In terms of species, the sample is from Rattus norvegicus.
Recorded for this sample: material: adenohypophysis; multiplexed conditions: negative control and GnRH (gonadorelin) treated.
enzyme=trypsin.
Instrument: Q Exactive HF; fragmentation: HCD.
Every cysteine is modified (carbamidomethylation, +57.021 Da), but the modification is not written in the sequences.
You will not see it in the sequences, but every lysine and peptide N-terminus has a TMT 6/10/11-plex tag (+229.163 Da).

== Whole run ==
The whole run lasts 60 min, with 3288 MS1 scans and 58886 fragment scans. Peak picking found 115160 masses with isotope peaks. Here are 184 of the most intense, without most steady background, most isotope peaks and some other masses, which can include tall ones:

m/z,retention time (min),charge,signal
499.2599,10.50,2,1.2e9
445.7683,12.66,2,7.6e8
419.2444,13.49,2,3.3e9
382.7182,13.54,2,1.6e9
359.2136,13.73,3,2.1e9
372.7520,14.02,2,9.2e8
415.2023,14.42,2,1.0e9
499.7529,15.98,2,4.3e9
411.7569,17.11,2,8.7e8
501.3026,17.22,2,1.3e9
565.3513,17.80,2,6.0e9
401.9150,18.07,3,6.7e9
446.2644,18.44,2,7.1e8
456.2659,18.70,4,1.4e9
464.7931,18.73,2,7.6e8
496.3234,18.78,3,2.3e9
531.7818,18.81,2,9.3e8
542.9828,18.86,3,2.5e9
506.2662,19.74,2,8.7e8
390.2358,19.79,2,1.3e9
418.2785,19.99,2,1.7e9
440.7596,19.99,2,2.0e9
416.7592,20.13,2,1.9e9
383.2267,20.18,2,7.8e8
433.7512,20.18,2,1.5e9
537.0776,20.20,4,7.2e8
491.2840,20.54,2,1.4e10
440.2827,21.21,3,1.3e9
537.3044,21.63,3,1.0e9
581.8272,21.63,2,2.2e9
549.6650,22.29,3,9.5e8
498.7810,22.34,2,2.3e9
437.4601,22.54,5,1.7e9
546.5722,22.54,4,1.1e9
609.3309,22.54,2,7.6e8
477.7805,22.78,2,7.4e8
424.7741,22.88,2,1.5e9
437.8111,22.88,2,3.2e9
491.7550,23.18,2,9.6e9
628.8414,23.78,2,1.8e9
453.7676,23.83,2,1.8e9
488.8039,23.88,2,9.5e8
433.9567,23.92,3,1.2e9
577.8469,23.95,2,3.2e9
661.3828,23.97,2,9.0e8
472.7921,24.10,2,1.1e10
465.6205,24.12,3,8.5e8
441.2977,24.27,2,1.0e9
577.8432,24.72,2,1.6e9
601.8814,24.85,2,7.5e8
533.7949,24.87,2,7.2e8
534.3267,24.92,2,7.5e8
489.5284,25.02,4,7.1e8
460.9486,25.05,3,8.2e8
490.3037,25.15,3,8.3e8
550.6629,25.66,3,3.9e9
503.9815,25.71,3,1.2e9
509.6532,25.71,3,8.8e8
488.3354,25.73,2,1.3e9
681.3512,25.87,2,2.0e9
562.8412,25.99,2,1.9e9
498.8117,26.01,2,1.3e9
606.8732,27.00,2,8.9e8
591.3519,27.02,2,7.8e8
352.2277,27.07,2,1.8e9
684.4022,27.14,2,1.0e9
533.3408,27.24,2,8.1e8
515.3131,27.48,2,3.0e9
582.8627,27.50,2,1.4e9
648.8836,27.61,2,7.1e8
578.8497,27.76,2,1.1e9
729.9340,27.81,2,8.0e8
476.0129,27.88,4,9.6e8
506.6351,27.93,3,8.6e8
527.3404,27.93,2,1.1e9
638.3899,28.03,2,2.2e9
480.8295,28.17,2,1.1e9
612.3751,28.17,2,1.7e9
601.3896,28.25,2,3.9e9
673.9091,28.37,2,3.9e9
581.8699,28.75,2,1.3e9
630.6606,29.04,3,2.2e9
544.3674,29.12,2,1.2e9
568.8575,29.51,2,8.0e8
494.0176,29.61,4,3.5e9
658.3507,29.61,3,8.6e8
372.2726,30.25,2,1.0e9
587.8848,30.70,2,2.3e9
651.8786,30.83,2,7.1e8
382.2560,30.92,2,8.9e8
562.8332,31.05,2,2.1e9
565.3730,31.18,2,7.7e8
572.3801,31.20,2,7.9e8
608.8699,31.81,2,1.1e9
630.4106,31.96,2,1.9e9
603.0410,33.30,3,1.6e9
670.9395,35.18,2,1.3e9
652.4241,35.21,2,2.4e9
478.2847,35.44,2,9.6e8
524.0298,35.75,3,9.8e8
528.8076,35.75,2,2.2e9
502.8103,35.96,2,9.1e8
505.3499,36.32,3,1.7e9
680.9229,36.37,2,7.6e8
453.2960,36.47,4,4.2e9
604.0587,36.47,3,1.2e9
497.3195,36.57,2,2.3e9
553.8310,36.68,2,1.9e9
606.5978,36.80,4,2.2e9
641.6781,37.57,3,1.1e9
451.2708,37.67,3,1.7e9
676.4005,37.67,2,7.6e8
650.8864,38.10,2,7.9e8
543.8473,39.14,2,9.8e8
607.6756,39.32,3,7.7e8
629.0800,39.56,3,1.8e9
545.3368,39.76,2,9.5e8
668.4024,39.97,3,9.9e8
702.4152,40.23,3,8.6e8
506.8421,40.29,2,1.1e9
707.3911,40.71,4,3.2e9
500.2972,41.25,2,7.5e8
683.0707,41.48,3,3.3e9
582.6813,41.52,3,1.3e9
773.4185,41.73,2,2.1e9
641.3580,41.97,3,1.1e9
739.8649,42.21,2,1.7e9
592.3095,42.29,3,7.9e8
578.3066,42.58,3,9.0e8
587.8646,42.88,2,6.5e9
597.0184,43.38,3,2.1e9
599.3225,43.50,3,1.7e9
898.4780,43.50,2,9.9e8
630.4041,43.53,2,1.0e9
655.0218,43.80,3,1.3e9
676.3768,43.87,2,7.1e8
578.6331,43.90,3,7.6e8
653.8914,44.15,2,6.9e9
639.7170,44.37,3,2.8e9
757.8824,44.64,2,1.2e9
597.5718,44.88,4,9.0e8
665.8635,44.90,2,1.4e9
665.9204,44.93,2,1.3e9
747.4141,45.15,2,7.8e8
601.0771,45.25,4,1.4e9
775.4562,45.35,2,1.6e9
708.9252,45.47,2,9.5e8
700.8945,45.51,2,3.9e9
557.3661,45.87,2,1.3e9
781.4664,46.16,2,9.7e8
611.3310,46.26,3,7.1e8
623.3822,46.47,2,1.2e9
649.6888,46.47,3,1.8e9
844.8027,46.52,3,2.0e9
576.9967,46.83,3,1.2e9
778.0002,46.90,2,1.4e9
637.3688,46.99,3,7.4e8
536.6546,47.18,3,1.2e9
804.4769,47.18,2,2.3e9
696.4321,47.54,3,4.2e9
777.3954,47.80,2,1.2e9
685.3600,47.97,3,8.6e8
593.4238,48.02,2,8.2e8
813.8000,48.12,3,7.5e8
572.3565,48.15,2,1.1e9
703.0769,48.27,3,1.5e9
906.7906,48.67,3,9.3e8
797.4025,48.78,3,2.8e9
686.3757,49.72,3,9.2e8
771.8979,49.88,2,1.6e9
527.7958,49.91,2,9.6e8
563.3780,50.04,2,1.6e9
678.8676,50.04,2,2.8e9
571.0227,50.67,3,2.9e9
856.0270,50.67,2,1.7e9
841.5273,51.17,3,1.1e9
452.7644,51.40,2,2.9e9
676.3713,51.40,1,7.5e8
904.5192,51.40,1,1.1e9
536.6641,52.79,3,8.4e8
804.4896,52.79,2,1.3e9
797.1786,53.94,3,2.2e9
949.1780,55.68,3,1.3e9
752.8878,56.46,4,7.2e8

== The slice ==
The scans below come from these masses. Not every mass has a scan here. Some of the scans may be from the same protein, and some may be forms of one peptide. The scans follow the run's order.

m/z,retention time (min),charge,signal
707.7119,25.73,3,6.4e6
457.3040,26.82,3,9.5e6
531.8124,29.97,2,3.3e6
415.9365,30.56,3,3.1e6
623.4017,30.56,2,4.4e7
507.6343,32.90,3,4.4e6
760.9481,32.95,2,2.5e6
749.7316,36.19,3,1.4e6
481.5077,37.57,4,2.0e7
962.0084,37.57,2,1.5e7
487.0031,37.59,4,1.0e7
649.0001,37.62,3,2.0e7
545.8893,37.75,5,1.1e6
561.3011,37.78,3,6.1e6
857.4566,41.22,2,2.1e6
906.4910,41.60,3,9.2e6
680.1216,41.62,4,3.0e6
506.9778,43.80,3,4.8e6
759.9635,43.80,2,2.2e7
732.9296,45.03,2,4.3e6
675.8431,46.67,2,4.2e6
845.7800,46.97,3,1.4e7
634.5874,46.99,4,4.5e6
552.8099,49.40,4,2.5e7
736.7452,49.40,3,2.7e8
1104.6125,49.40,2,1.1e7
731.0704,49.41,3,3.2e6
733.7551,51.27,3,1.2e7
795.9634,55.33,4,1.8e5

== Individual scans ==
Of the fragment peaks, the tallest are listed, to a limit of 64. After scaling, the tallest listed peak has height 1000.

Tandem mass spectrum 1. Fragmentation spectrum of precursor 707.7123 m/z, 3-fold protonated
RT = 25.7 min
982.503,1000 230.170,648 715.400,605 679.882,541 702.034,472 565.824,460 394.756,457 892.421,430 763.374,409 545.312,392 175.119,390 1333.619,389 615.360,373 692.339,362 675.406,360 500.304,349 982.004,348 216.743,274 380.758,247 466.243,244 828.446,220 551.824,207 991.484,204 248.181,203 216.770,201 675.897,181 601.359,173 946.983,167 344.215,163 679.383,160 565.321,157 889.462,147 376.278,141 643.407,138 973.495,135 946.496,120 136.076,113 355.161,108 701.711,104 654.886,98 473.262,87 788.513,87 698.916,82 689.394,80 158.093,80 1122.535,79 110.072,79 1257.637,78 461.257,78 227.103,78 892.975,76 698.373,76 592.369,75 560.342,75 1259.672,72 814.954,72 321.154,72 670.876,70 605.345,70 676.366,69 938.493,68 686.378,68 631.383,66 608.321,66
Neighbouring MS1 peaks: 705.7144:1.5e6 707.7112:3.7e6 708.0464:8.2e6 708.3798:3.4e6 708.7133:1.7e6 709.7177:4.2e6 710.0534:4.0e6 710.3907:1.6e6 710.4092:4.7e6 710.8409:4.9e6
Fragment ions: 136.08 = immonium Y, 158.09 = y1-NH3, 175.12 = y1, 227.10 = int PE, 230.17 = cleaved tag, 321.15 = y2-NH3, 344.22 = b1, 355.16 = int PEQ, 394.76 = b3++, 466.24 = y3, 500.30 = b5++, 565.82 = b6++, 615.36 = b7++, 670.88 = b8-H2O++, 679.88 = b8++, 692.34 = y5, 701.71 = prec-H2O+++, 702.03 = prec-NH3+++, 715.40 = b9++, 763.37 = y6, 788.51 = b3, 828.45 = b11++, 889.46 = y13++, 892.42 = y7, 991.48 = y8, 1122.54 = y9, 1333.62 = y11
Possible identities:
1. NSKPNMVEAPEQYR | 0.99
Source protein: protein-tyrosine-phosphatase (Ptprk, A0ABK0LF19)

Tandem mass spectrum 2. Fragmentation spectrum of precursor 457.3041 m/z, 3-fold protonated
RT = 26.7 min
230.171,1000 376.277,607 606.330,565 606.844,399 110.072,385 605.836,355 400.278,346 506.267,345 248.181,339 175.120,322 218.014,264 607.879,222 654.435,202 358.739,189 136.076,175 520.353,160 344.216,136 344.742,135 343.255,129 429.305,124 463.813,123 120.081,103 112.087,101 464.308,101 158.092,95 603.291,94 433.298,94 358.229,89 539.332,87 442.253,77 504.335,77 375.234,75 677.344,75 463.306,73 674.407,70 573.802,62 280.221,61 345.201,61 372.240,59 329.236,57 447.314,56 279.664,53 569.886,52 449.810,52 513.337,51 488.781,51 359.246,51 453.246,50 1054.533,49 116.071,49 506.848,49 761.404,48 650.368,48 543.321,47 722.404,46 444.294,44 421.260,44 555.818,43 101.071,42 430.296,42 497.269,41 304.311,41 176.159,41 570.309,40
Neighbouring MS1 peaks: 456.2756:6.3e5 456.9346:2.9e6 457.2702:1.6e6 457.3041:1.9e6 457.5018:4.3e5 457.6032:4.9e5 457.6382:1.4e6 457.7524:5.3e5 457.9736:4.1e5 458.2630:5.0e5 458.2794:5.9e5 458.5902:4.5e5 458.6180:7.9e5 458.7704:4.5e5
Fragment ions: 112.09 = immonium R-NH3, 158.09 = y1-NH3, 175.12 = y1, 230.17 = cleaved tag, 358.74 = b2++, 444.29 = y4, 463.81 = b4++, 520.35 = b5++, 569.89 = b6++, 654.44 = y6
Possible identities:
1. KEPLIVGR | 0.90
Source protein: Probable cysteine--tRNA ligase, mitochondrial (Cars2, B2GV57)

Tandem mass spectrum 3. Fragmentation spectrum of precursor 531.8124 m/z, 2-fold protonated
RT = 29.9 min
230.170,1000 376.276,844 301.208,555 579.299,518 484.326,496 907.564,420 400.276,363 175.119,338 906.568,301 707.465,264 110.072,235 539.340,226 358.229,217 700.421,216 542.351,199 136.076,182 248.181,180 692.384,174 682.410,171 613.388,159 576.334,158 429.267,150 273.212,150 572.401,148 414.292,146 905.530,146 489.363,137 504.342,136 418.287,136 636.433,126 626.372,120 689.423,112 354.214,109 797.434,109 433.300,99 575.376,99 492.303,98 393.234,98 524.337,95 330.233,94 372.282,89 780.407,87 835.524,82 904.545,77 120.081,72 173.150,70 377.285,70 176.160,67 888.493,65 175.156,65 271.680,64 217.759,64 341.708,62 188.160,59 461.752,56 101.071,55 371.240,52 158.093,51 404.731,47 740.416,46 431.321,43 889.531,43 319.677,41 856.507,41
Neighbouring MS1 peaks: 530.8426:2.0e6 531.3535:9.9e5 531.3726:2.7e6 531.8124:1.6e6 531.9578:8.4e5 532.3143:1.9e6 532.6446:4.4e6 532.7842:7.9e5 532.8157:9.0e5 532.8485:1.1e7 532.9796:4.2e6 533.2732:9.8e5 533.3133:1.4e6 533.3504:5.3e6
Fragment ions: 136.08 = immonium Y, 158.09 = y1-NH3, 175.12 = y1, 230.17 = cleaved tag, 273.21 = a1, 301.21 = b1, 354.21 = y3-NH3, 371.24 = y3, 484.33 = y4, 579.30 = b3, 692.38 = b4
Possible identities:
1. AYDIPVR | 0.85
Source protein: Coiled-coil and C2 domain containing 2A (Cc2d2a, A0A0G2K9D9)
Probable co-eluting peptide: ALQASVGNSYK (3+, m/z 532.65): 376.28 = y1, 414.29 = b2, 539.34 = y2, 542.35 = b3, 613.39 = b4, 626.37 = y3, 700.42 = b5, 740.42 = y4, 797.43 = y5, 856.51 = b7

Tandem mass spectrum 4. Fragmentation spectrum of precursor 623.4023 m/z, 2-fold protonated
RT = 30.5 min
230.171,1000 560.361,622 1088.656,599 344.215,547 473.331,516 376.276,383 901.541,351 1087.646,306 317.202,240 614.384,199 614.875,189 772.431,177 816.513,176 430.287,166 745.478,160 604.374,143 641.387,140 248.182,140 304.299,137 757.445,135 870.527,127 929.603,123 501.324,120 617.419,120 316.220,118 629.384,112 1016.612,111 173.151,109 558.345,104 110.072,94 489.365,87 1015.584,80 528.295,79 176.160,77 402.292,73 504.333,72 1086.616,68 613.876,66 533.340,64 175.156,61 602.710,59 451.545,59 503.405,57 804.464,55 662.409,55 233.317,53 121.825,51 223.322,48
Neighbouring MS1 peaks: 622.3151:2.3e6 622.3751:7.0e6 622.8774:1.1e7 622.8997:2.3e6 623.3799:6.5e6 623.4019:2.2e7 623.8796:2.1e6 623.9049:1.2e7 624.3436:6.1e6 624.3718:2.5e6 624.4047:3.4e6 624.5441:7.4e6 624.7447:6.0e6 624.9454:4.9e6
Fragment ions: 230.17 = cleaved tag, 317.20 = b1, 376.28 = y1, 402.29 = a2, 430.29 = b2, 473.33 = a3, 489.37 = y2, 501.32 = b3, 558.35 = b4, 617.42 = y3, 629.38 = b5, 745.48 = y5, 757.45 = b6, 816.51 = y6, 870.53 = b7, 929.60 = y7
Possible identities:
1. SLAGAQLK | 0.99
Source protein: Sulfhydryl oxidase (Qsox2, D3ZP13)

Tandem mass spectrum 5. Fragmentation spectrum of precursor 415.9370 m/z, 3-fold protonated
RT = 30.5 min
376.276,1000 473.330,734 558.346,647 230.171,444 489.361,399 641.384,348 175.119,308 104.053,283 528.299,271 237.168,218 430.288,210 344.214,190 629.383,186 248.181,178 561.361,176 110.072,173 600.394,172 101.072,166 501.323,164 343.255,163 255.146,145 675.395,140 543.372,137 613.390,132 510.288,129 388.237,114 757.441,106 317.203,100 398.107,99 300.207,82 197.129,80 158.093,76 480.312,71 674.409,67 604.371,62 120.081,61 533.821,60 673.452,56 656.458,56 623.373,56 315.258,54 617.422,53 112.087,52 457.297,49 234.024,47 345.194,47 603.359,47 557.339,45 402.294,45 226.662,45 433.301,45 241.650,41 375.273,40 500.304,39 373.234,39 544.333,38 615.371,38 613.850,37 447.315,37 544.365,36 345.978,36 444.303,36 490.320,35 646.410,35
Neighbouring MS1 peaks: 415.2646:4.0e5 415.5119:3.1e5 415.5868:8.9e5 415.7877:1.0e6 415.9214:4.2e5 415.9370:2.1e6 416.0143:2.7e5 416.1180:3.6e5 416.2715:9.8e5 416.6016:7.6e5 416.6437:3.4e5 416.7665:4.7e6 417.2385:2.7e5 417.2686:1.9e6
The same neutral mass as scan 4, in a different charge state and at about the same time. Recurring here: scan 4's b2, b3, b4, b5, b6, y1, y2 and y3.
Fragment ions: 101.07 = immonium Q, 230.17 = cleaved tag, 317.20 = b1, 376.28 = y1, 402.29 = a2, 430.29 = b2, 473.33 = a3, 489.36 = y2, 501.32 = b3, 558.35 = b4, 600.39 = y3-NH3, 617.42 = y3, 629.38 = b5, 757.44 = b6
Possible identities:
1. SLAGAQLK | 0.99
Source protein: Sulfhydryl oxidase (Qsox2, D3ZP13)

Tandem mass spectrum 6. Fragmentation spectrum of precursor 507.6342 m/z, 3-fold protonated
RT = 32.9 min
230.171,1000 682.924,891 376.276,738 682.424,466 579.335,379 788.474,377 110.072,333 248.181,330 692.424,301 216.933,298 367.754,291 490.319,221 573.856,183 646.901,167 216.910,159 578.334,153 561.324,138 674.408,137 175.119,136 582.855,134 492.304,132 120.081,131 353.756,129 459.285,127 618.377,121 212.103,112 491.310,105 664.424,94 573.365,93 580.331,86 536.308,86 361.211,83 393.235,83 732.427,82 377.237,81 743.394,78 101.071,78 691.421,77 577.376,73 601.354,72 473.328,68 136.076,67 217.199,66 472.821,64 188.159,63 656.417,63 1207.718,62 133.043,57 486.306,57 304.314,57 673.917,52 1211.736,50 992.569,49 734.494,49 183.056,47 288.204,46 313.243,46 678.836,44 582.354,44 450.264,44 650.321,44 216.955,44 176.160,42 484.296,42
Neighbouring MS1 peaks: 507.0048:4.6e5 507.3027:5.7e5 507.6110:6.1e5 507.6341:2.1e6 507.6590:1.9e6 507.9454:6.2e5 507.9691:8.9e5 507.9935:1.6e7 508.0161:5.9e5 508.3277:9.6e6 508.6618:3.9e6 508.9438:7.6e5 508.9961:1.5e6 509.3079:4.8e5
Fragment ions: 101.07 = immonium Q, 136.08 = immonium Y, 230.17 = cleaved tag, 376.28 = y1, 393.24 = b1, 490.32 = y2, 492.30 = b2, 561.32 = b3-H2O, 579.34 = b3, 601.35 = y3-NH3, 618.38 = y3, 664.42 = a4, 674.41 = b4-H2O, 692.42 = b4, 732.43 = y4
Possible identities:
1. YVSLPNQNK | 0.99
Source protein: (Lyso)-N-acylphosphatidylethanolamine lipase (Abhd4, A0A8I6ADA8)

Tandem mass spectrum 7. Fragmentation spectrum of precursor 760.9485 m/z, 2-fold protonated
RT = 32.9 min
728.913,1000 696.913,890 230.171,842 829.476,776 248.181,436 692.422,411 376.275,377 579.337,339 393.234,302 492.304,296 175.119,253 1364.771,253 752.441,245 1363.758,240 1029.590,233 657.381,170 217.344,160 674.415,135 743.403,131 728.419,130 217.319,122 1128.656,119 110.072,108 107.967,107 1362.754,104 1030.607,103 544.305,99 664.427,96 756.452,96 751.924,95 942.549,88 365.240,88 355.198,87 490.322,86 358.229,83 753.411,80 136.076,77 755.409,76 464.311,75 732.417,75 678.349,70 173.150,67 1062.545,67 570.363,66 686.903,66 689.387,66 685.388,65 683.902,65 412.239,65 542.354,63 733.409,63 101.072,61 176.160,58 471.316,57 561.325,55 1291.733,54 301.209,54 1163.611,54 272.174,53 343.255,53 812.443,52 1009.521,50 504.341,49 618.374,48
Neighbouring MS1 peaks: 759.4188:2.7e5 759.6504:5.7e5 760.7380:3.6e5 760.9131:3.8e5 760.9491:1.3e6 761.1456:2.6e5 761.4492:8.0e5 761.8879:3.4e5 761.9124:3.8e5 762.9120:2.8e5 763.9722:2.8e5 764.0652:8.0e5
The same neutral mass as scan 6, at another charge and at about the same time. The peaks in common include that scan's b1, b2, b3, b4, y1, y2, y3 and y4.
Fragment ions: 101.07 = immonium Q, 136.08 = immonium Y, 230.17 = cleaved tag, 365.24 = a1, 376.28 = y1, 393.23 = b1, 464.31 = a2, 490.32 = y2, 492.30 = b2, 561.33 = b3-H2O, 579.34 = b3, 618.37 = y3, 664.43 = a4, 674.42 = b4-H2O, 692.42 = b4, 732.42 = y4, 752.44 = prec-NH3++, 812.44 = y5-NH3, 829.48 = y5, 942.55 = y6, 1029.59 = y7, 1128.66 = y8
Possible identities:
1. YVSLPNQNK | 0.99
Source protein: (Lyso)-N-acylphosphatidylethanolamine lipase (Abhd4, A0A8I6ADA8)

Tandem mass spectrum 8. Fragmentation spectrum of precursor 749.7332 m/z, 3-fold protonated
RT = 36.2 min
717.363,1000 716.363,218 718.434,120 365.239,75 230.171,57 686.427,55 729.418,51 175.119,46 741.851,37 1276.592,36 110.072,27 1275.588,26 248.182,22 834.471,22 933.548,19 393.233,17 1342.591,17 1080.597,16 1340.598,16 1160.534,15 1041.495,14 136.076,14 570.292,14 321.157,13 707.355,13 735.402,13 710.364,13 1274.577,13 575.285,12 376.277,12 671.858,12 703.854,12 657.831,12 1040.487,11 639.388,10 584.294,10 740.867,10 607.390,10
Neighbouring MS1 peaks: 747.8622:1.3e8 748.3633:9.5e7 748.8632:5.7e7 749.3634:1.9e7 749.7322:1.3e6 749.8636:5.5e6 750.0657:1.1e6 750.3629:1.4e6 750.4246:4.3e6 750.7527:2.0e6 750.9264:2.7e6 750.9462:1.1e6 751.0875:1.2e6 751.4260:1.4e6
Fragment ions: 110.07 = immonium H, 136.08 = immonium Y, 175.12 = y1, 230.17 = cleaved tag, 575.29 = b8-H2O++, 584.29 = b8++, 657.83 = b9++, 707.36 = b10++, 735.40 = y7, 834.47 = y8, 933.55 = y9, 1080.60 = y10
Possible identities:
1. QYHDGLSHFVVTTVSATR | 0.90
Source protein: Laminin subunit alpha-4 (Lama4, F1LTF8)

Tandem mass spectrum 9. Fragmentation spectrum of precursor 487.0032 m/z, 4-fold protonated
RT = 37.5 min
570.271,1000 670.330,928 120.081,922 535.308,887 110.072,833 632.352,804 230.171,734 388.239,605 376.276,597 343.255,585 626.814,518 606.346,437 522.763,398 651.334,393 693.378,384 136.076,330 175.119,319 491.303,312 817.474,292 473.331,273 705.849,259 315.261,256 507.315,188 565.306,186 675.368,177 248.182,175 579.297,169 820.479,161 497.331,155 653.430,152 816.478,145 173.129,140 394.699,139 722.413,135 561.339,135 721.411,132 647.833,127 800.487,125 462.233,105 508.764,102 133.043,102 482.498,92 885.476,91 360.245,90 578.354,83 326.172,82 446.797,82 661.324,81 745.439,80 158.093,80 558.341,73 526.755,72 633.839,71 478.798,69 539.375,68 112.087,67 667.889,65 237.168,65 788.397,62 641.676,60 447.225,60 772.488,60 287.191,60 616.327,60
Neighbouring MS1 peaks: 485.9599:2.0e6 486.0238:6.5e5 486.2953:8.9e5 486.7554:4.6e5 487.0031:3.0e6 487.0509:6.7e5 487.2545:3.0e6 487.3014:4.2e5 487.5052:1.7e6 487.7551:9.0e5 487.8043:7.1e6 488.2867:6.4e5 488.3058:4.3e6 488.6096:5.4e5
Fragment ions: 110.07 = immonium H, 120.08 = immonium F, 133.04 = immonium C(cam), 230.17 = cleaved tag, 287.19 = b1, 326.17 = y3++, 360.25 = a2, 376.28 = y1, 388.24 = b2, 394.70 = y4++, 447.23 = y9+++, 482.50 = prec-H2O++++, 491.30 = y2, 507.32 = a3, 526.76 = y6++, 535.31 = b3, 570.27 = y7++, 578.35 = a4, 606.35 = b4, 626.81 = y8++, 647.83 = b10++, 651.33 = y3, 661.32 = y9-H2O++, 670.33 = y9++, 675.37 = b5-H2O, 693.38 = b5, 705.85 = y10++, 788.40 = y4
Possible identities:
1. GTFASLSELHCDK plus a sodium ion in place of a proton (+21.982 Da), site not determined | 0.90
Source protein: Zero beta-globin (Q63011)

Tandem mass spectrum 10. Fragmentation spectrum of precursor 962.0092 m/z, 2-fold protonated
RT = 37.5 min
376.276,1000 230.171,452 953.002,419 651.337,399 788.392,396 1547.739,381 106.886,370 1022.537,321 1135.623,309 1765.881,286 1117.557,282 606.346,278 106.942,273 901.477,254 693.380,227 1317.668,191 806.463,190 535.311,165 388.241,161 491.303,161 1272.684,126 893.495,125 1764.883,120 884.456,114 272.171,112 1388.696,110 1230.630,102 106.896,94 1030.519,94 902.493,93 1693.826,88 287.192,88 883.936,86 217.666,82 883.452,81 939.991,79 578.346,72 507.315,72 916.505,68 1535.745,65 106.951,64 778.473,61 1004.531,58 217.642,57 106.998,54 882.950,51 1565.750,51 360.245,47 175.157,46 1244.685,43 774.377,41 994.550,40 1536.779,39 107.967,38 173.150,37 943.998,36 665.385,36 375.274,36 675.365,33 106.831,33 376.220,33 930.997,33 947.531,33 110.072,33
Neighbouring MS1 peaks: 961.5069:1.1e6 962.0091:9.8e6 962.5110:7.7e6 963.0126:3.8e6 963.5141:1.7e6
Relative to scan 9, this peptide measures about 21.98 Da lighter. The peaks in common include scan 9's b2, b3, b4, b5, y1, y2, y3 and y4.
Fragment ions: 110.07 = immonium H, 230.17 = cleaved tag, 287.19 = b1, 360.25 = a2, 376.28 = y1, 388.24 = b2, 491.30 = y2, 507.32 = a3, 535.31 = b3, 578.35 = a4, 606.35 = b4, 651.34 = y3, 665.39 = a5, 675.37 = b5-H2O, 693.38 = b5, 774.38 = b12++, 778.47 = a6, 788.39 = y4, 806.46 = b6, 884.46 = y5-NH3, 893.50 = b7, 901.48 = y5, 953.00 = prec-H2O++, 1004.53 = b8-H2O, 1022.54 = b8, 1030.52 = y6, 1117.56 = y7, 1135.62 = b9, 1230.63 = y8, 1244.69 = a10, 1272.68 = b10, 1317.67 = y9, 1388.70 = y10, 1547.74 = b12
Possible identities:
1. GTFASLSELHCDK | 0.99
Source protein: Zero beta-globin (Q63011)

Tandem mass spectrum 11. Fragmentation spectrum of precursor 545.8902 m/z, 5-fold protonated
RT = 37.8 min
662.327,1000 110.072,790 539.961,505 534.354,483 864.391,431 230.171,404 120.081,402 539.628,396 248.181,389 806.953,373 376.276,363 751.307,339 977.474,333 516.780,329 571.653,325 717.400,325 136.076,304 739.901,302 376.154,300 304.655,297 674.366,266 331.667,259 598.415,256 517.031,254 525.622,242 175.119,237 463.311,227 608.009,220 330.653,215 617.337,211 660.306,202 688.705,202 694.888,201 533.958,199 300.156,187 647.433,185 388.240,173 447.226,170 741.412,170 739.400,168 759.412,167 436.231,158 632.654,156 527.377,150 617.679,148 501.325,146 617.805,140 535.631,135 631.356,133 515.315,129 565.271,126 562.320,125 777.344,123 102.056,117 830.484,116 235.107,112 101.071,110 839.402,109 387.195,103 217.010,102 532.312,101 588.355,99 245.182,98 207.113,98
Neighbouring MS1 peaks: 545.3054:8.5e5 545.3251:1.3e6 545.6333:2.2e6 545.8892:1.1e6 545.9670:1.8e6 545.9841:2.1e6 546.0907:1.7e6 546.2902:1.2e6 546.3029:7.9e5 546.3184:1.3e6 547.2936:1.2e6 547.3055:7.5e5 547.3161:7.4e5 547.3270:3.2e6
Fragment ions: 102.06 = immonium E, 110.07 = immonium H, 120.08 = immonium F, 175.12 = y1, 230.17 = cleaved tag, 331.67 = y5++, 388.24 = b2, 436.23 = y3, 501.33 = b3, 533.96 = b10+++, 565.27 = y4, 571.65 = b11+++, 588.36 = b4, 617.34 = b12+++, 632.65 = y13+++, 662.33 = y5, 688.71 = b14+++, 717.40 = b5, 830.48 = b6
Possible identities:
1. ASLSELHCDKLHVDPENFR | 0.99
Source protein: Zero beta-globin (Q63011)

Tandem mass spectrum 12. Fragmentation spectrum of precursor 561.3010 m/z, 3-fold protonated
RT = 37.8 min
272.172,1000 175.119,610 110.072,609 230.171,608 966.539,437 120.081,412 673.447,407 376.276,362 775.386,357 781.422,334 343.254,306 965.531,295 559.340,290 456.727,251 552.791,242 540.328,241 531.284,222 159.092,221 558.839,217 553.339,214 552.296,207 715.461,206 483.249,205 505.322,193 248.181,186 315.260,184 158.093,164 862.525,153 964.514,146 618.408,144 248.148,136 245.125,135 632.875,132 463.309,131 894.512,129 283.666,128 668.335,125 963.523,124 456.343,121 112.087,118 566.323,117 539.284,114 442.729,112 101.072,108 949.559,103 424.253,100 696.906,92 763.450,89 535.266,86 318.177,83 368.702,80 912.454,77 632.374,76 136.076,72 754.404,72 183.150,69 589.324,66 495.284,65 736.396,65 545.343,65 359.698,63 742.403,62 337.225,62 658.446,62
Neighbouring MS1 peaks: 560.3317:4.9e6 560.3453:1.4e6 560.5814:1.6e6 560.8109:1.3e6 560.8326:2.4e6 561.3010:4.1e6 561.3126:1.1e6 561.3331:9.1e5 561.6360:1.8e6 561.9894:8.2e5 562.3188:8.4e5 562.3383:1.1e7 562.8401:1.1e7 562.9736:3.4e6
Fragment ions: 110.07 = immonium H, 112.09 = immonium R-NH3, 158.09 = y1-NH3, 159.09 = immonium W, 175.12 = y1, 230.17 = cleaved tag, 248.15 = b3++, 272.17 = y2, 283.67 = b4++, 318.18 = b5-H2O++, 368.70 = b6-H2O++, 424.25 = b2, 495.28 = b3, 535.27 = b8++, 566.32 = b4, 736.40 = b6-H2O, 742.40 = y6, 754.40 = b6
Possible identities:
1. GHAASTWELLDPR | 0.99
Source protein: Probable cysteine--tRNA ligase, mitochondrial (Cars2, B2GV57)

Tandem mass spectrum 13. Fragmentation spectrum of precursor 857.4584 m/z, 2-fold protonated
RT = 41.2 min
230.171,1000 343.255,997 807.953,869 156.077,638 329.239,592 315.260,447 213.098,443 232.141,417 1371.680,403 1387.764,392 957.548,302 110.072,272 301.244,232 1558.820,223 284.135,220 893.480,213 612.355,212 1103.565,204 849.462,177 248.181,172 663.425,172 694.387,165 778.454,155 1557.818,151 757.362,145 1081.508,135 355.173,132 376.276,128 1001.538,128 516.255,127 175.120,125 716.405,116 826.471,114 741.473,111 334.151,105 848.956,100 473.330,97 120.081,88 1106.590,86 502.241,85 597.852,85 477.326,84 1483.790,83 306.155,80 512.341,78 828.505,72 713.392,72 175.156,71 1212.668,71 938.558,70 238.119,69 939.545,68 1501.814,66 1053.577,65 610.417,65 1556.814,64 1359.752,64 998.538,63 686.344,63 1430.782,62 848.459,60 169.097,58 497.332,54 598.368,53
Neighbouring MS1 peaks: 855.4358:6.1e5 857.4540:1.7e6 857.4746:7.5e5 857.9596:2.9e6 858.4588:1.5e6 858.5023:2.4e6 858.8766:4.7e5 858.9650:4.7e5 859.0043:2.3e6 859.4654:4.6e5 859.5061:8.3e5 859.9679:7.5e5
Fragment ions: 110.07 = immonium H, 120.08 = immonium F, 156.08 = y1, 213.10 = y2, 230.17 = cleaved tag, 284.14 = y3, 315.26 = a1, 343.26 = b1, 355.17 = y4, 502.24 = y5, 741.47 = b5, 757.36 = y8, 828.51 = b6, 939.55 = b7-H2O, 957.55 = b7, 1212.67 = b10, 1430.78 = b12, 1483.79 = b13-H2O, 1501.81 = b13
Possible identities:
1. IPTTVSEPSAFAAGH | 0.99
Source protein: Mitochondrial antiviral-signaling protein (Mavs, Q66HG9)

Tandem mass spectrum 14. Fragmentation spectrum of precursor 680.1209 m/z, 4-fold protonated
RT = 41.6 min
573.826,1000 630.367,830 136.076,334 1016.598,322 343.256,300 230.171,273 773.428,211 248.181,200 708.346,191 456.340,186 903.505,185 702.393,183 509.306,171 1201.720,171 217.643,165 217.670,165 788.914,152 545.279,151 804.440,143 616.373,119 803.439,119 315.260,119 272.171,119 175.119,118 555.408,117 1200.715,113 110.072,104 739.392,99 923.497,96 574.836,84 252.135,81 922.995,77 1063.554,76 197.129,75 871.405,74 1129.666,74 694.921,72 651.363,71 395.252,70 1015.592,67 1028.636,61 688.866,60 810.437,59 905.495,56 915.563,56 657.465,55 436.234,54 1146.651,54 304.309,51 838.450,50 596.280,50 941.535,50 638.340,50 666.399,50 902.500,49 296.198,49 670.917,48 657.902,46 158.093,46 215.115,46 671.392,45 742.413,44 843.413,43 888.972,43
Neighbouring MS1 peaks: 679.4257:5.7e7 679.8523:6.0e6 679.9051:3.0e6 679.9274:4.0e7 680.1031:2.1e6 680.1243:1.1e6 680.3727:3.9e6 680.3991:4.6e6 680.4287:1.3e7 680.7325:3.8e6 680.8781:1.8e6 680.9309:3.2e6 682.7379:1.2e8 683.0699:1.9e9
Fragment ions: 158.09 = y1-NH3, 175.12 = y1, 230.17 = cleaved tag, 638.34 = y12++, 688.87 = y13++, 702.39 = b4, 739.39 = y14++, 773.43 = b5, 788.91 = y15++, 838.45 = y16++, 888.97 = y17++, 923.50 = b7-H2O
Possible identities:
1. ETLEAPATVVTTGSSLTRPDISSR | 0.90
Source protein: Mitochondrial antiviral-signaling protein (Mavs, Q66HG9)

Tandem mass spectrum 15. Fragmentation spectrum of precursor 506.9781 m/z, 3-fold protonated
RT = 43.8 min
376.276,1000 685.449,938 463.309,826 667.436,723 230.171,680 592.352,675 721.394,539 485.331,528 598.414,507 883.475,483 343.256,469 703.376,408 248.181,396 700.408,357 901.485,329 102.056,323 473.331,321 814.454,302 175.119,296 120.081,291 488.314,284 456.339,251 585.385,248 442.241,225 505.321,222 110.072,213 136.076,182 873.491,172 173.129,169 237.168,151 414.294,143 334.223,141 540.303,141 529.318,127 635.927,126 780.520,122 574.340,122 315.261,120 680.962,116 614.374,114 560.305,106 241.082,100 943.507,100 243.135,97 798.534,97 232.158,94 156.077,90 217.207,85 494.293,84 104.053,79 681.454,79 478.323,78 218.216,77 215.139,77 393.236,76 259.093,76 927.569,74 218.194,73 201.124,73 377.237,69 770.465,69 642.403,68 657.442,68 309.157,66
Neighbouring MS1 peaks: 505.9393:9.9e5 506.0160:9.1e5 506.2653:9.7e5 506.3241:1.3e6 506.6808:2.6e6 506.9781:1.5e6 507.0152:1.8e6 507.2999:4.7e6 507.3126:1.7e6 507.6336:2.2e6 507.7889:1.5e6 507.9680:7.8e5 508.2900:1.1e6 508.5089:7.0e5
Fragment ions: 102.06 = immonium E, 173.13 = int LS-CO, 201.12 = int LS, 215.14 = int IE-CO, 230.17 = cleaved tag, 232.16 = y2++, 241.08 = int EE-H2O, 243.14 = int IE, 259.09 = int EE, 315.26 = a1, 343.26 = b1, 376.28 = y1, 414.29 = b2, 463.31 = y2, 485.33 = b3, 574.34 = y3-H2O, 592.35 = y3, 598.41 = b4, 667.44 = b5-H2O, 685.45 = b5, 721.39 = y4, 780.52 = b6-H2O, 798.53 = b6, 927.57 = b7
Possible identities:
1. LAALSIEESK | 0.99
Source protein: Laminin subunit alpha-4 (Lama4, F1LTF8)

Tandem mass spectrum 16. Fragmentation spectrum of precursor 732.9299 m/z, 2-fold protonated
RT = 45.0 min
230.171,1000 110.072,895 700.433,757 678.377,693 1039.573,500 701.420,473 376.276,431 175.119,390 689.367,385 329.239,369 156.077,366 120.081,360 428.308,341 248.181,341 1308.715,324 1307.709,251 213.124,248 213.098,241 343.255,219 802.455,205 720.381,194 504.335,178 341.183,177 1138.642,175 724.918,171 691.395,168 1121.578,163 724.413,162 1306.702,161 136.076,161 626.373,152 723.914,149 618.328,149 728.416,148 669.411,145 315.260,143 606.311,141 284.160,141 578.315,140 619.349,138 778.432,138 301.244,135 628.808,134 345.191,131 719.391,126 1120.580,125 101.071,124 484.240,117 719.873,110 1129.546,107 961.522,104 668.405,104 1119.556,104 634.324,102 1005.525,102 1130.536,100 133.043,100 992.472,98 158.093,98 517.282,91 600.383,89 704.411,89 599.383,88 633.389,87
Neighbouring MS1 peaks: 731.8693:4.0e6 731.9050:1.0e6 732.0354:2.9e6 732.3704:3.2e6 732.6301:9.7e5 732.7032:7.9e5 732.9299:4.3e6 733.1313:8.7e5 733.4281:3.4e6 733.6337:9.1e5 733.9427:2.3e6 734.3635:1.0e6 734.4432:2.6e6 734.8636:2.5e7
Fragment ions: 101.07 = immonium Q, 120.08 = immonium F, 230.17 = cleaved tag, 376.28 = y1, 504.34 = y2, 578.32 = a3, 606.31 = b3, 691.40 = a4, 719.39 = b4, 723.91 = prec-H2O++, 724.41 = prec-NH3++, 724.92 = prec-NH3++ 13C, 961.52 = b6
Possible identities:
1. DFNLLEQK | 0.90
Source protein: Laminin subunit alpha-4 (Lama4, F1LTF8)

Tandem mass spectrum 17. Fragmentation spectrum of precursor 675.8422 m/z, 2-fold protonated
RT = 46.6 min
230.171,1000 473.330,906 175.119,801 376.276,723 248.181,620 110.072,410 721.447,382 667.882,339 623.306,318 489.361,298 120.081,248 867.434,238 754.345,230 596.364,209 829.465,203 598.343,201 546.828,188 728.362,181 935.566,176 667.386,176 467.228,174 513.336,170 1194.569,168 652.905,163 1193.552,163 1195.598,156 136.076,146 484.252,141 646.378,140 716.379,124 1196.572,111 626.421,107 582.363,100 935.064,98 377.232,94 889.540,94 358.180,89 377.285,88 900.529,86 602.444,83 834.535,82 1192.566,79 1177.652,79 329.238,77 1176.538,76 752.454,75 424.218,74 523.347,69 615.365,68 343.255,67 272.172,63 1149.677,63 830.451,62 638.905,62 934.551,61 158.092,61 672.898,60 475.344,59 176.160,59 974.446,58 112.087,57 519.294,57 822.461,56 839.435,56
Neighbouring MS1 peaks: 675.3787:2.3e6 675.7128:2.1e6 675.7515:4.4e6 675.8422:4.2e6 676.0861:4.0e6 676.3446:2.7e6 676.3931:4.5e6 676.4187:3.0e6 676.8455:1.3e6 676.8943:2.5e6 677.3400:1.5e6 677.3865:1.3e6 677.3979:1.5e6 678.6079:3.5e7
Fragment ions: 112.09 = immonium R-NH3, 120.08 = immonium F, 158.09 = y1-NH3, 175.12 = y1, 230.17 = cleaved tag, 467.23 = y4-NH3, 484.25 = y4, 623.31 = b3, 754.35 = b4, 839.44 = a5, 867.43 = b5, 974.45 = y8
Possible identities:
1. FMDMLPPDR | 0.98
Source protein: protein-tyrosine-phosphatase (Ptprk, A0ABK0LF19)

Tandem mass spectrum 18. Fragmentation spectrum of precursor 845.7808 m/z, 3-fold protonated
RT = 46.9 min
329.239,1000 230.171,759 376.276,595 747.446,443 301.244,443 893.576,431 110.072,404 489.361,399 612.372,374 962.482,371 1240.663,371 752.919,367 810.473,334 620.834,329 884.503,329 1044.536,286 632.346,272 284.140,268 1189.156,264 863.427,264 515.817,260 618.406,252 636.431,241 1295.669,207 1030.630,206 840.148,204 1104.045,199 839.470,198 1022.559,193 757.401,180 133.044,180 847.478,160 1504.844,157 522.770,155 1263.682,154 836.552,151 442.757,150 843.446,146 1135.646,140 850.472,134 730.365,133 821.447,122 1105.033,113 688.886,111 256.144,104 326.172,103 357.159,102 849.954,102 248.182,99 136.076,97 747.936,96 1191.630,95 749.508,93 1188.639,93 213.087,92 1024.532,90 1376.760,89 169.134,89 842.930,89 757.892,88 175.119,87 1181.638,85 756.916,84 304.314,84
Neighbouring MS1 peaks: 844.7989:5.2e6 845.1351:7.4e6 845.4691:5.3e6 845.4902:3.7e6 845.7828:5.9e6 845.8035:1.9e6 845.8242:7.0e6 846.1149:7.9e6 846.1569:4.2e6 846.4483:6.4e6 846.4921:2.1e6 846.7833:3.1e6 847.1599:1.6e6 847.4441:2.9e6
Fragment ions: 110.07 = immonium H, 133.04 = immonium C(cam), 213.09 = int PD, 230.17 = cleaved tag, 256.14 = int PW-CO, 284.14 = int PW, 301.24 = a1, 326.17 = int PDL, 329.24 = b1, 357.16 = int CPV, 376.28 = y1, 442.76 = y5++, 489.36 = y2, 522.77 = y6++, 612.37 = b3, 618.41 = y3, 620.83 = y8++, 747.45 = y4, 810.47 = b5, 863.43 = y12++, 884.50 = y5, 962.48 = y14++, 1022.56 = b7, 1044.54 = y6, 1104.05 = y16++, 1135.65 = b8, 1240.66 = y8, 1295.67 = b9
Possible identities:
1. VPWPTPDLCPVCHEEIK | 0.99
Source protein: Sulfhydryl oxidase (Qsox2, D3ZP13)
Probable co-eluting peptide: LKGEMMDLQHGSLFLK (3+, m/z 845.49): 636.43 = y3, 836.55 = y5, 1030.63 = y7, 1263.68 = b7

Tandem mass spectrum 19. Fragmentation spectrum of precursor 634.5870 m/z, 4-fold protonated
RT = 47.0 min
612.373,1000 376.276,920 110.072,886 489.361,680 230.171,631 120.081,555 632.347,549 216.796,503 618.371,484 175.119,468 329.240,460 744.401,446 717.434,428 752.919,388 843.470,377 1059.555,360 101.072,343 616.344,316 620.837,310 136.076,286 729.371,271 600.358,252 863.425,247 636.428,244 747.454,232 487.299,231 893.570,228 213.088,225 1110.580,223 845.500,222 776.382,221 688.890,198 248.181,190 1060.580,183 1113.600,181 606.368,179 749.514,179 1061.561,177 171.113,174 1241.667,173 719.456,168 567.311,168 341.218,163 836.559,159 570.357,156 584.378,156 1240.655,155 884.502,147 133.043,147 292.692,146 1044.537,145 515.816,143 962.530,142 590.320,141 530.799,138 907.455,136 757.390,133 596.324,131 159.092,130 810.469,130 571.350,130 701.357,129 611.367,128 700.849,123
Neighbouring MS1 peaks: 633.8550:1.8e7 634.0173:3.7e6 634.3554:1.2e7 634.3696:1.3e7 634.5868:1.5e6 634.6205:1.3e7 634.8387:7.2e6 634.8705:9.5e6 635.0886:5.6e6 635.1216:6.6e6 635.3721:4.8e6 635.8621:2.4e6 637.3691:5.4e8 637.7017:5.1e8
Same neutral mass as scan 18, in a different charge state and at about the same time. The peaks in common include scan 18's y1, y2, y4, y5, y6, y8, y8++ and y12++.
Fragment ions: 110.07 = immonium H, 133.04 = immonium C(cam), 159.09 = immonium W, 230.17 = cleaved tag, 329.24 = b1, 376.28 = y1, 489.36 = y2, 584.38 = a3, 612.37 = b3, 620.84 = y8++, 700.85 = y9++, 747.45 = y4, 757.39 = y10++, 810.47 = b5, 863.43 = y12++, 884.50 = y5, 1044.54 = y6, 1240.66 = y8, 1241.67 = y8 13C
Possible identities:
1. VPWPTPDLCPVCHEEIK | 0.99
Source protein: Sulfhydryl oxidase (Qsox2, D3ZP13)

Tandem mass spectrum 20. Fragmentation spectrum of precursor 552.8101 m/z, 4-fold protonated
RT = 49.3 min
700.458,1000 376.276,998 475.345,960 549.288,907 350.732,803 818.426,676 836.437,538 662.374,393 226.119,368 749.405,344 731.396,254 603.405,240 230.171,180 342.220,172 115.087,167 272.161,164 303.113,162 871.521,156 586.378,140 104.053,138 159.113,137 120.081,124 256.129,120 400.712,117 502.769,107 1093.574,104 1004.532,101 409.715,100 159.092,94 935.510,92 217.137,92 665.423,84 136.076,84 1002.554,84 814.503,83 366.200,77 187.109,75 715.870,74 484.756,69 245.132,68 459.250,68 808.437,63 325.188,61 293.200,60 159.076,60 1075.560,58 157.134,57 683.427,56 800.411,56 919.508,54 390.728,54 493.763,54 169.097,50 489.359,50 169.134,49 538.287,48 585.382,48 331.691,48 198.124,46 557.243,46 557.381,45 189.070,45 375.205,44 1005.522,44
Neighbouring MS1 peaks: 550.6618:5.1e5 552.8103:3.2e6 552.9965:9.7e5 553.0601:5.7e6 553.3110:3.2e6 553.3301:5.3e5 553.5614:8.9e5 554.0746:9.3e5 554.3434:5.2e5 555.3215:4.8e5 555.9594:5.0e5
Fragment ions: 104.05 = immonium M, 120.08 = immonium F, 159.08 = int SA, 159.11 = int SV-CO, 169.10 = int SV-H2O, 187.11 = int SV, 189.07 = int MG, 198.12 = int PQ-CO, 217.14 = int IM-CO, 226.12 = int PQ, 230.17 = cleaved tag, 245.13 = int IM, 272.16 = int SAI, 303.11 = int MGN, 325.19 = int PQV, 342.22 = y4-NH3++, 350.73 = y4++, 376.28 = y1, 475.35 = y2, 549.29 = b3, 586.38 = y3-NH3, 603.41 = y3, 662.37 = b4, 683.43 = y4-NH3, 700.46 = y4, 731.40 = b5-H2O, 749.41 = b5, 808.44 = a6, 814.50 = y5, 818.43 = b6-H2O, 836.44 = b6, 871.52 = y6, 935.51 = b7, 1002.55 = y7, 1004.53 = b8-H2O, 1075.56 = b9-H2O, 1093.57 = b9
Possible identities:
1. FGDLSSVSAIMGNPQVK | 0.99
Source protein: Zero beta-globin (Q63011)

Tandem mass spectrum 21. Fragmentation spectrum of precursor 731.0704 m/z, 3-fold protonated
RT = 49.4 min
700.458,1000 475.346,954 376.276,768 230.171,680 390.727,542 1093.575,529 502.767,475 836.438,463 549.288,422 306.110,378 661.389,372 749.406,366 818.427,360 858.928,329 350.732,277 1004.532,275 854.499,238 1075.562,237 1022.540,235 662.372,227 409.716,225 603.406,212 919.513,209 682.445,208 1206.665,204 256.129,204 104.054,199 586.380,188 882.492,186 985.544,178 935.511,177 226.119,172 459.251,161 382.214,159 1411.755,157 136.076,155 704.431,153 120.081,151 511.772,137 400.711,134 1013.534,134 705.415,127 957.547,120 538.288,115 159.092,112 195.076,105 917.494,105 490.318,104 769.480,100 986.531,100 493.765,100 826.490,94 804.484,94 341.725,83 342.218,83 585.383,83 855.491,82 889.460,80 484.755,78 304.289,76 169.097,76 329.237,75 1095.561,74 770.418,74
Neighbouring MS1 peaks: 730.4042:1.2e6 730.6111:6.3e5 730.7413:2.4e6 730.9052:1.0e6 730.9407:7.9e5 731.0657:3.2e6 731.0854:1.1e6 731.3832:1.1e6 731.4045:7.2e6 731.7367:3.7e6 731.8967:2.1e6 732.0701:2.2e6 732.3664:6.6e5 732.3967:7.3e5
Compared with scan 20, this peptide measures about 17.02 Da lighter. The peaks in common include scan 20's b6, b7, b9, y1, y2, y3, y4 and y4++. Moved by the same mass: that scan's y6 to 854.50, y7 to 985.54.
Fragment ions: 104.05 = immonium M, 120.08 = immonium F, 195.08 = int N[Ammonia-loss]P, 226.12 = int PQ, 230.17 = cleaved tag, 342.22 = y4-NH3++, 350.73 = y4++, 376.28 = y1, 390.73 = y5-NH3++, 475.35 = y2, 484.76 = y7-NH3++, 549.29 = b3, 586.38 = y3-NH3, 603.41 = y3, 662.37 = b4, 682.45 = y4-H2O, 700.46 = y4, 749.41 = b5, 818.43 = b6-H2O, 836.44 = b6, 854.50 = y6, 917.49 = b7-H2O, 935.51 = b7, 985.54 = y7, 1004.53 = b8-H2O, 1022.54 = b8, 1075.56 = b9-H2O, 1093.58 = b9, 1206.67 = b10
Possible identities:
1. FGDLSSVSAIMGN[Ammonia-loss]PQVK | 0.75
Source protein: Zero beta-globin (Q63011), if the peptide is right

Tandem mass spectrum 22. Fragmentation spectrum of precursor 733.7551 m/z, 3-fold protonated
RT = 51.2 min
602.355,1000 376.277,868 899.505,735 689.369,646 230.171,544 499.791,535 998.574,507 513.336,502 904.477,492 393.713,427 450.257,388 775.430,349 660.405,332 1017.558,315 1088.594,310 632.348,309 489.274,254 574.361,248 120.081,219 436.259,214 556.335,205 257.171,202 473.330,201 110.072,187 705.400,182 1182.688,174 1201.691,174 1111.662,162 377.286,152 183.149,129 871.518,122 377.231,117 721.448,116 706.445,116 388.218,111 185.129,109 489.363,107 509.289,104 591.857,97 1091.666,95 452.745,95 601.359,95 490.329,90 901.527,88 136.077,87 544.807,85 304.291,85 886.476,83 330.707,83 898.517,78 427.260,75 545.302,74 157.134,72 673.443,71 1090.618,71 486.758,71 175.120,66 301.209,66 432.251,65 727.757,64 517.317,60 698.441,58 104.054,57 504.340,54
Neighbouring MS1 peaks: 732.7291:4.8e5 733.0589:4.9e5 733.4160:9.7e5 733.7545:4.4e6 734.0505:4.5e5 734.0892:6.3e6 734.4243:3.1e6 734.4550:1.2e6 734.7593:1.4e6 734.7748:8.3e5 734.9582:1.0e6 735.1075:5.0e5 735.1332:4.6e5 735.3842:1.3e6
Fragment ions: 110.07 = immonium H, 120.08 = immonium F, 157.13 = int LA-CO, 185.13 = int LA, 230.17 = cleaved tag, 257.17 = y2++, 330.71 = y3++, 376.28 = y1, 388.22 = y4++, 427.26 = int LAIE, 452.75 = y5++, 509.29 = y6++, 513.34 = y2, 517.32 = b3, 544.81 = y7++, 632.35 = b4, 660.41 = y3, 689.37 = b5, 727.76 = prec-H2O+++, 775.43 = y4, 886.48 = y5-H2O, 898.52 = y14++, 899.51 = b7, 904.48 = y5, 998.57 = b8, 1017.56 = y6, 1088.59 = y7, 1111.66 = b9, 1182.69 = b10, 1201.69 = y8
Possible identities:
1. SSLDGPIVLAIEDFHK | 0.99
Source protein: Cytoplasmic FMR1-interacting protein (Cyfip2, A0A0G2JT63)

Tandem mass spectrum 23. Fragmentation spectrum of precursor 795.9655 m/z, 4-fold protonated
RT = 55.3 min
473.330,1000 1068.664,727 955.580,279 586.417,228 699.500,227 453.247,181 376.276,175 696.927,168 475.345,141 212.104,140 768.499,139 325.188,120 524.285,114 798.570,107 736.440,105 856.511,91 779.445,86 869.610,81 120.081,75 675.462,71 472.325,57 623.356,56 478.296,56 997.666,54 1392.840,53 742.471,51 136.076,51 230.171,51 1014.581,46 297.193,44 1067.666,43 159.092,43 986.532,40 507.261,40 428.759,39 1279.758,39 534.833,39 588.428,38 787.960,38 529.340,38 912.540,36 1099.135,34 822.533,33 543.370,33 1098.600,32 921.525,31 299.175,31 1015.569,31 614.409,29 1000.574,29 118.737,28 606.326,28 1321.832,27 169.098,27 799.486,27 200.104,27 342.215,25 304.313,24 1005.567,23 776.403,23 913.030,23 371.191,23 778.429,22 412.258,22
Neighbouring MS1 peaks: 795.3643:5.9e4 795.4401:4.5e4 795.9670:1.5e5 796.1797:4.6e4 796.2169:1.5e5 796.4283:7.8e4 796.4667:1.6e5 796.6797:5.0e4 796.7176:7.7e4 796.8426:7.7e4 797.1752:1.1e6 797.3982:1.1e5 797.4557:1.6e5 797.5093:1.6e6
Fragment ions: 120.08 = immonium F, 136.08 = immonium Y, 159.09 = immonium W, 230.17 = cleaved tag, 376.28 = y1, 475.35 = y2, 588.43 = y3, 675.46 = y4, 736.44 = b9++, 799.49 = b5, 822.53 = y5, 912.54 = b13-H2O++, 913.03 = b13-NH3++, 921.53 = b13++, 1005.57 = b14-H2O++, 1014.58 = b14++, 1098.60 = b16++
Possible identities:
1. DVEILLDSKPVSSWPAYFSIVK | 0.90
Source protein: Laminin subunit alpha-4 (Lama4, F1LTF8)

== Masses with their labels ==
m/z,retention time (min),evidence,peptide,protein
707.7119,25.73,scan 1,NSKPNMVEAPEQYR,Ptprk
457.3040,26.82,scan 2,KEPLIVGR,Cars2
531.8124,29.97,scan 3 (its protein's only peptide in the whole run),AYDIPVR,Cc2d2a (rests on one peptide)
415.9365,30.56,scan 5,SLAGAQLK,Qsox2
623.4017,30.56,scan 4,SLAGAQLK,Qsox2
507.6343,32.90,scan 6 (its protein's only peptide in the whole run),YVSLPNQNK,Abhd4 (rests on one peptide)
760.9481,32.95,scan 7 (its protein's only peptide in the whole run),YVSLPNQNK,Abhd4 (rests on one peptide)
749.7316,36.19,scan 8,QYHDGLSHFVVTTVSATR,Lama4
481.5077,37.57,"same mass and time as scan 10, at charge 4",GTFASLSELHCDK,Zero beta-globin (Q63011)
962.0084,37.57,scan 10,GTFASLSELHCDK,Zero beta-globin (Q63011)
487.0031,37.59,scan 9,GTFASLSELHCDK + a sodium ion in place of a proton (+21.982 Da) (site open),Zero beta-globin (Q63011)
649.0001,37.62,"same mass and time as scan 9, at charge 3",GTFASLSELHCDK with a sodium ion in place of a proton (+21.982 Da) (unlocalised),Zero beta-globin (Q63011)
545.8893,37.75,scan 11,ASLSELHCDKLHVDPENFR,Zero beta-globin (Q63011)
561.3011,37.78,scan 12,GHAASTWELLDPR,Cars2
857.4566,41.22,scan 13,IPTTVSEPSAFAAGH,Mavs
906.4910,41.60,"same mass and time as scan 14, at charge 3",ETLEAPATVVTTGSSLTRPDISSR,Mavs
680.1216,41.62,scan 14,ETLEAPATVVTTGSSLTRPDISSR,Mavs
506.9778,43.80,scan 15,LAALSIEESK,Lama4
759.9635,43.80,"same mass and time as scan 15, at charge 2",LAALSIEESK,Lama4
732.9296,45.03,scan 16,DFNLLEQK,Lama4
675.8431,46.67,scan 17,FMDMLPPDR,Ptprk
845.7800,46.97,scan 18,VPWPTPDLCPVCHEEIK,Qsox2
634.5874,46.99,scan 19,VPWPTPDLCPVCHEEIK,Qsox2
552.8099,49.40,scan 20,FGDLSSVSAIMGNPQVK,Zero beta-globin (Q63011)
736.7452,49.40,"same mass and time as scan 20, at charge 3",FGDLSSVSAIMGNPQVK,Zero beta-globin (Q63011)
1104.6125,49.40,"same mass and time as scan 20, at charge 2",FGDLSSVSAIMGNPQVK,Zero beta-globin (Q63011)
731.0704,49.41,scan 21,FGDLSSVSAIMGN[Ammonia-loss]PQVK (uncertain),"Zero beta-globin (Q63011), if the peptide is right"
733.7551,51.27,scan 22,SSLDGPIVLAIEDFHK,Cyfip2
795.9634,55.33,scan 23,DVEILLDSKPVSSWPAYFSIVK,Lama4

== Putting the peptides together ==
- Scans 1 and 17: 2 peptides of protein-tyrosine-phosphatase (Ptprk, A0ABK0LF19). These scans cover residues 1252-1260 and 1459-1472 of its 1485 residues.
- Scans 2 and 12: 2 peptides of Probable cysteine--tRNA ligase, mitochondrial (Cars2, B2GV57). These scans cover residues 47-54 and 530-542 of its 550 residues.
- Scans 4, 5, 18 and 19: 2 peptides of Sulfhydryl oxidase (Qsox2, D3ZP13). These scans cover residues 388-395 and 572-588 of its 742 residues.
- Scans 8, 15, 16 and 23: 4 peptides of Laminin subunit alpha-4 (Lama4, F1LTF8). These scans cover residues 279-288, 909-930, 1206-1213 and 1302-1319 of its 1817 residues.
- Scans 9, 10, 11 and 20: 3 peptides of Zero beta-globin (Q63011). These scans cover residues 45-61 and 83-104 of its 146 residues. Scan 21 may belong here too.
- Scans 13 and 14: 2 peptides of Mitochondrial antiviral-signaling protein (Mavs, Q66HG9). These scans cover residues 113-127 and 366-389 of its 507 residues.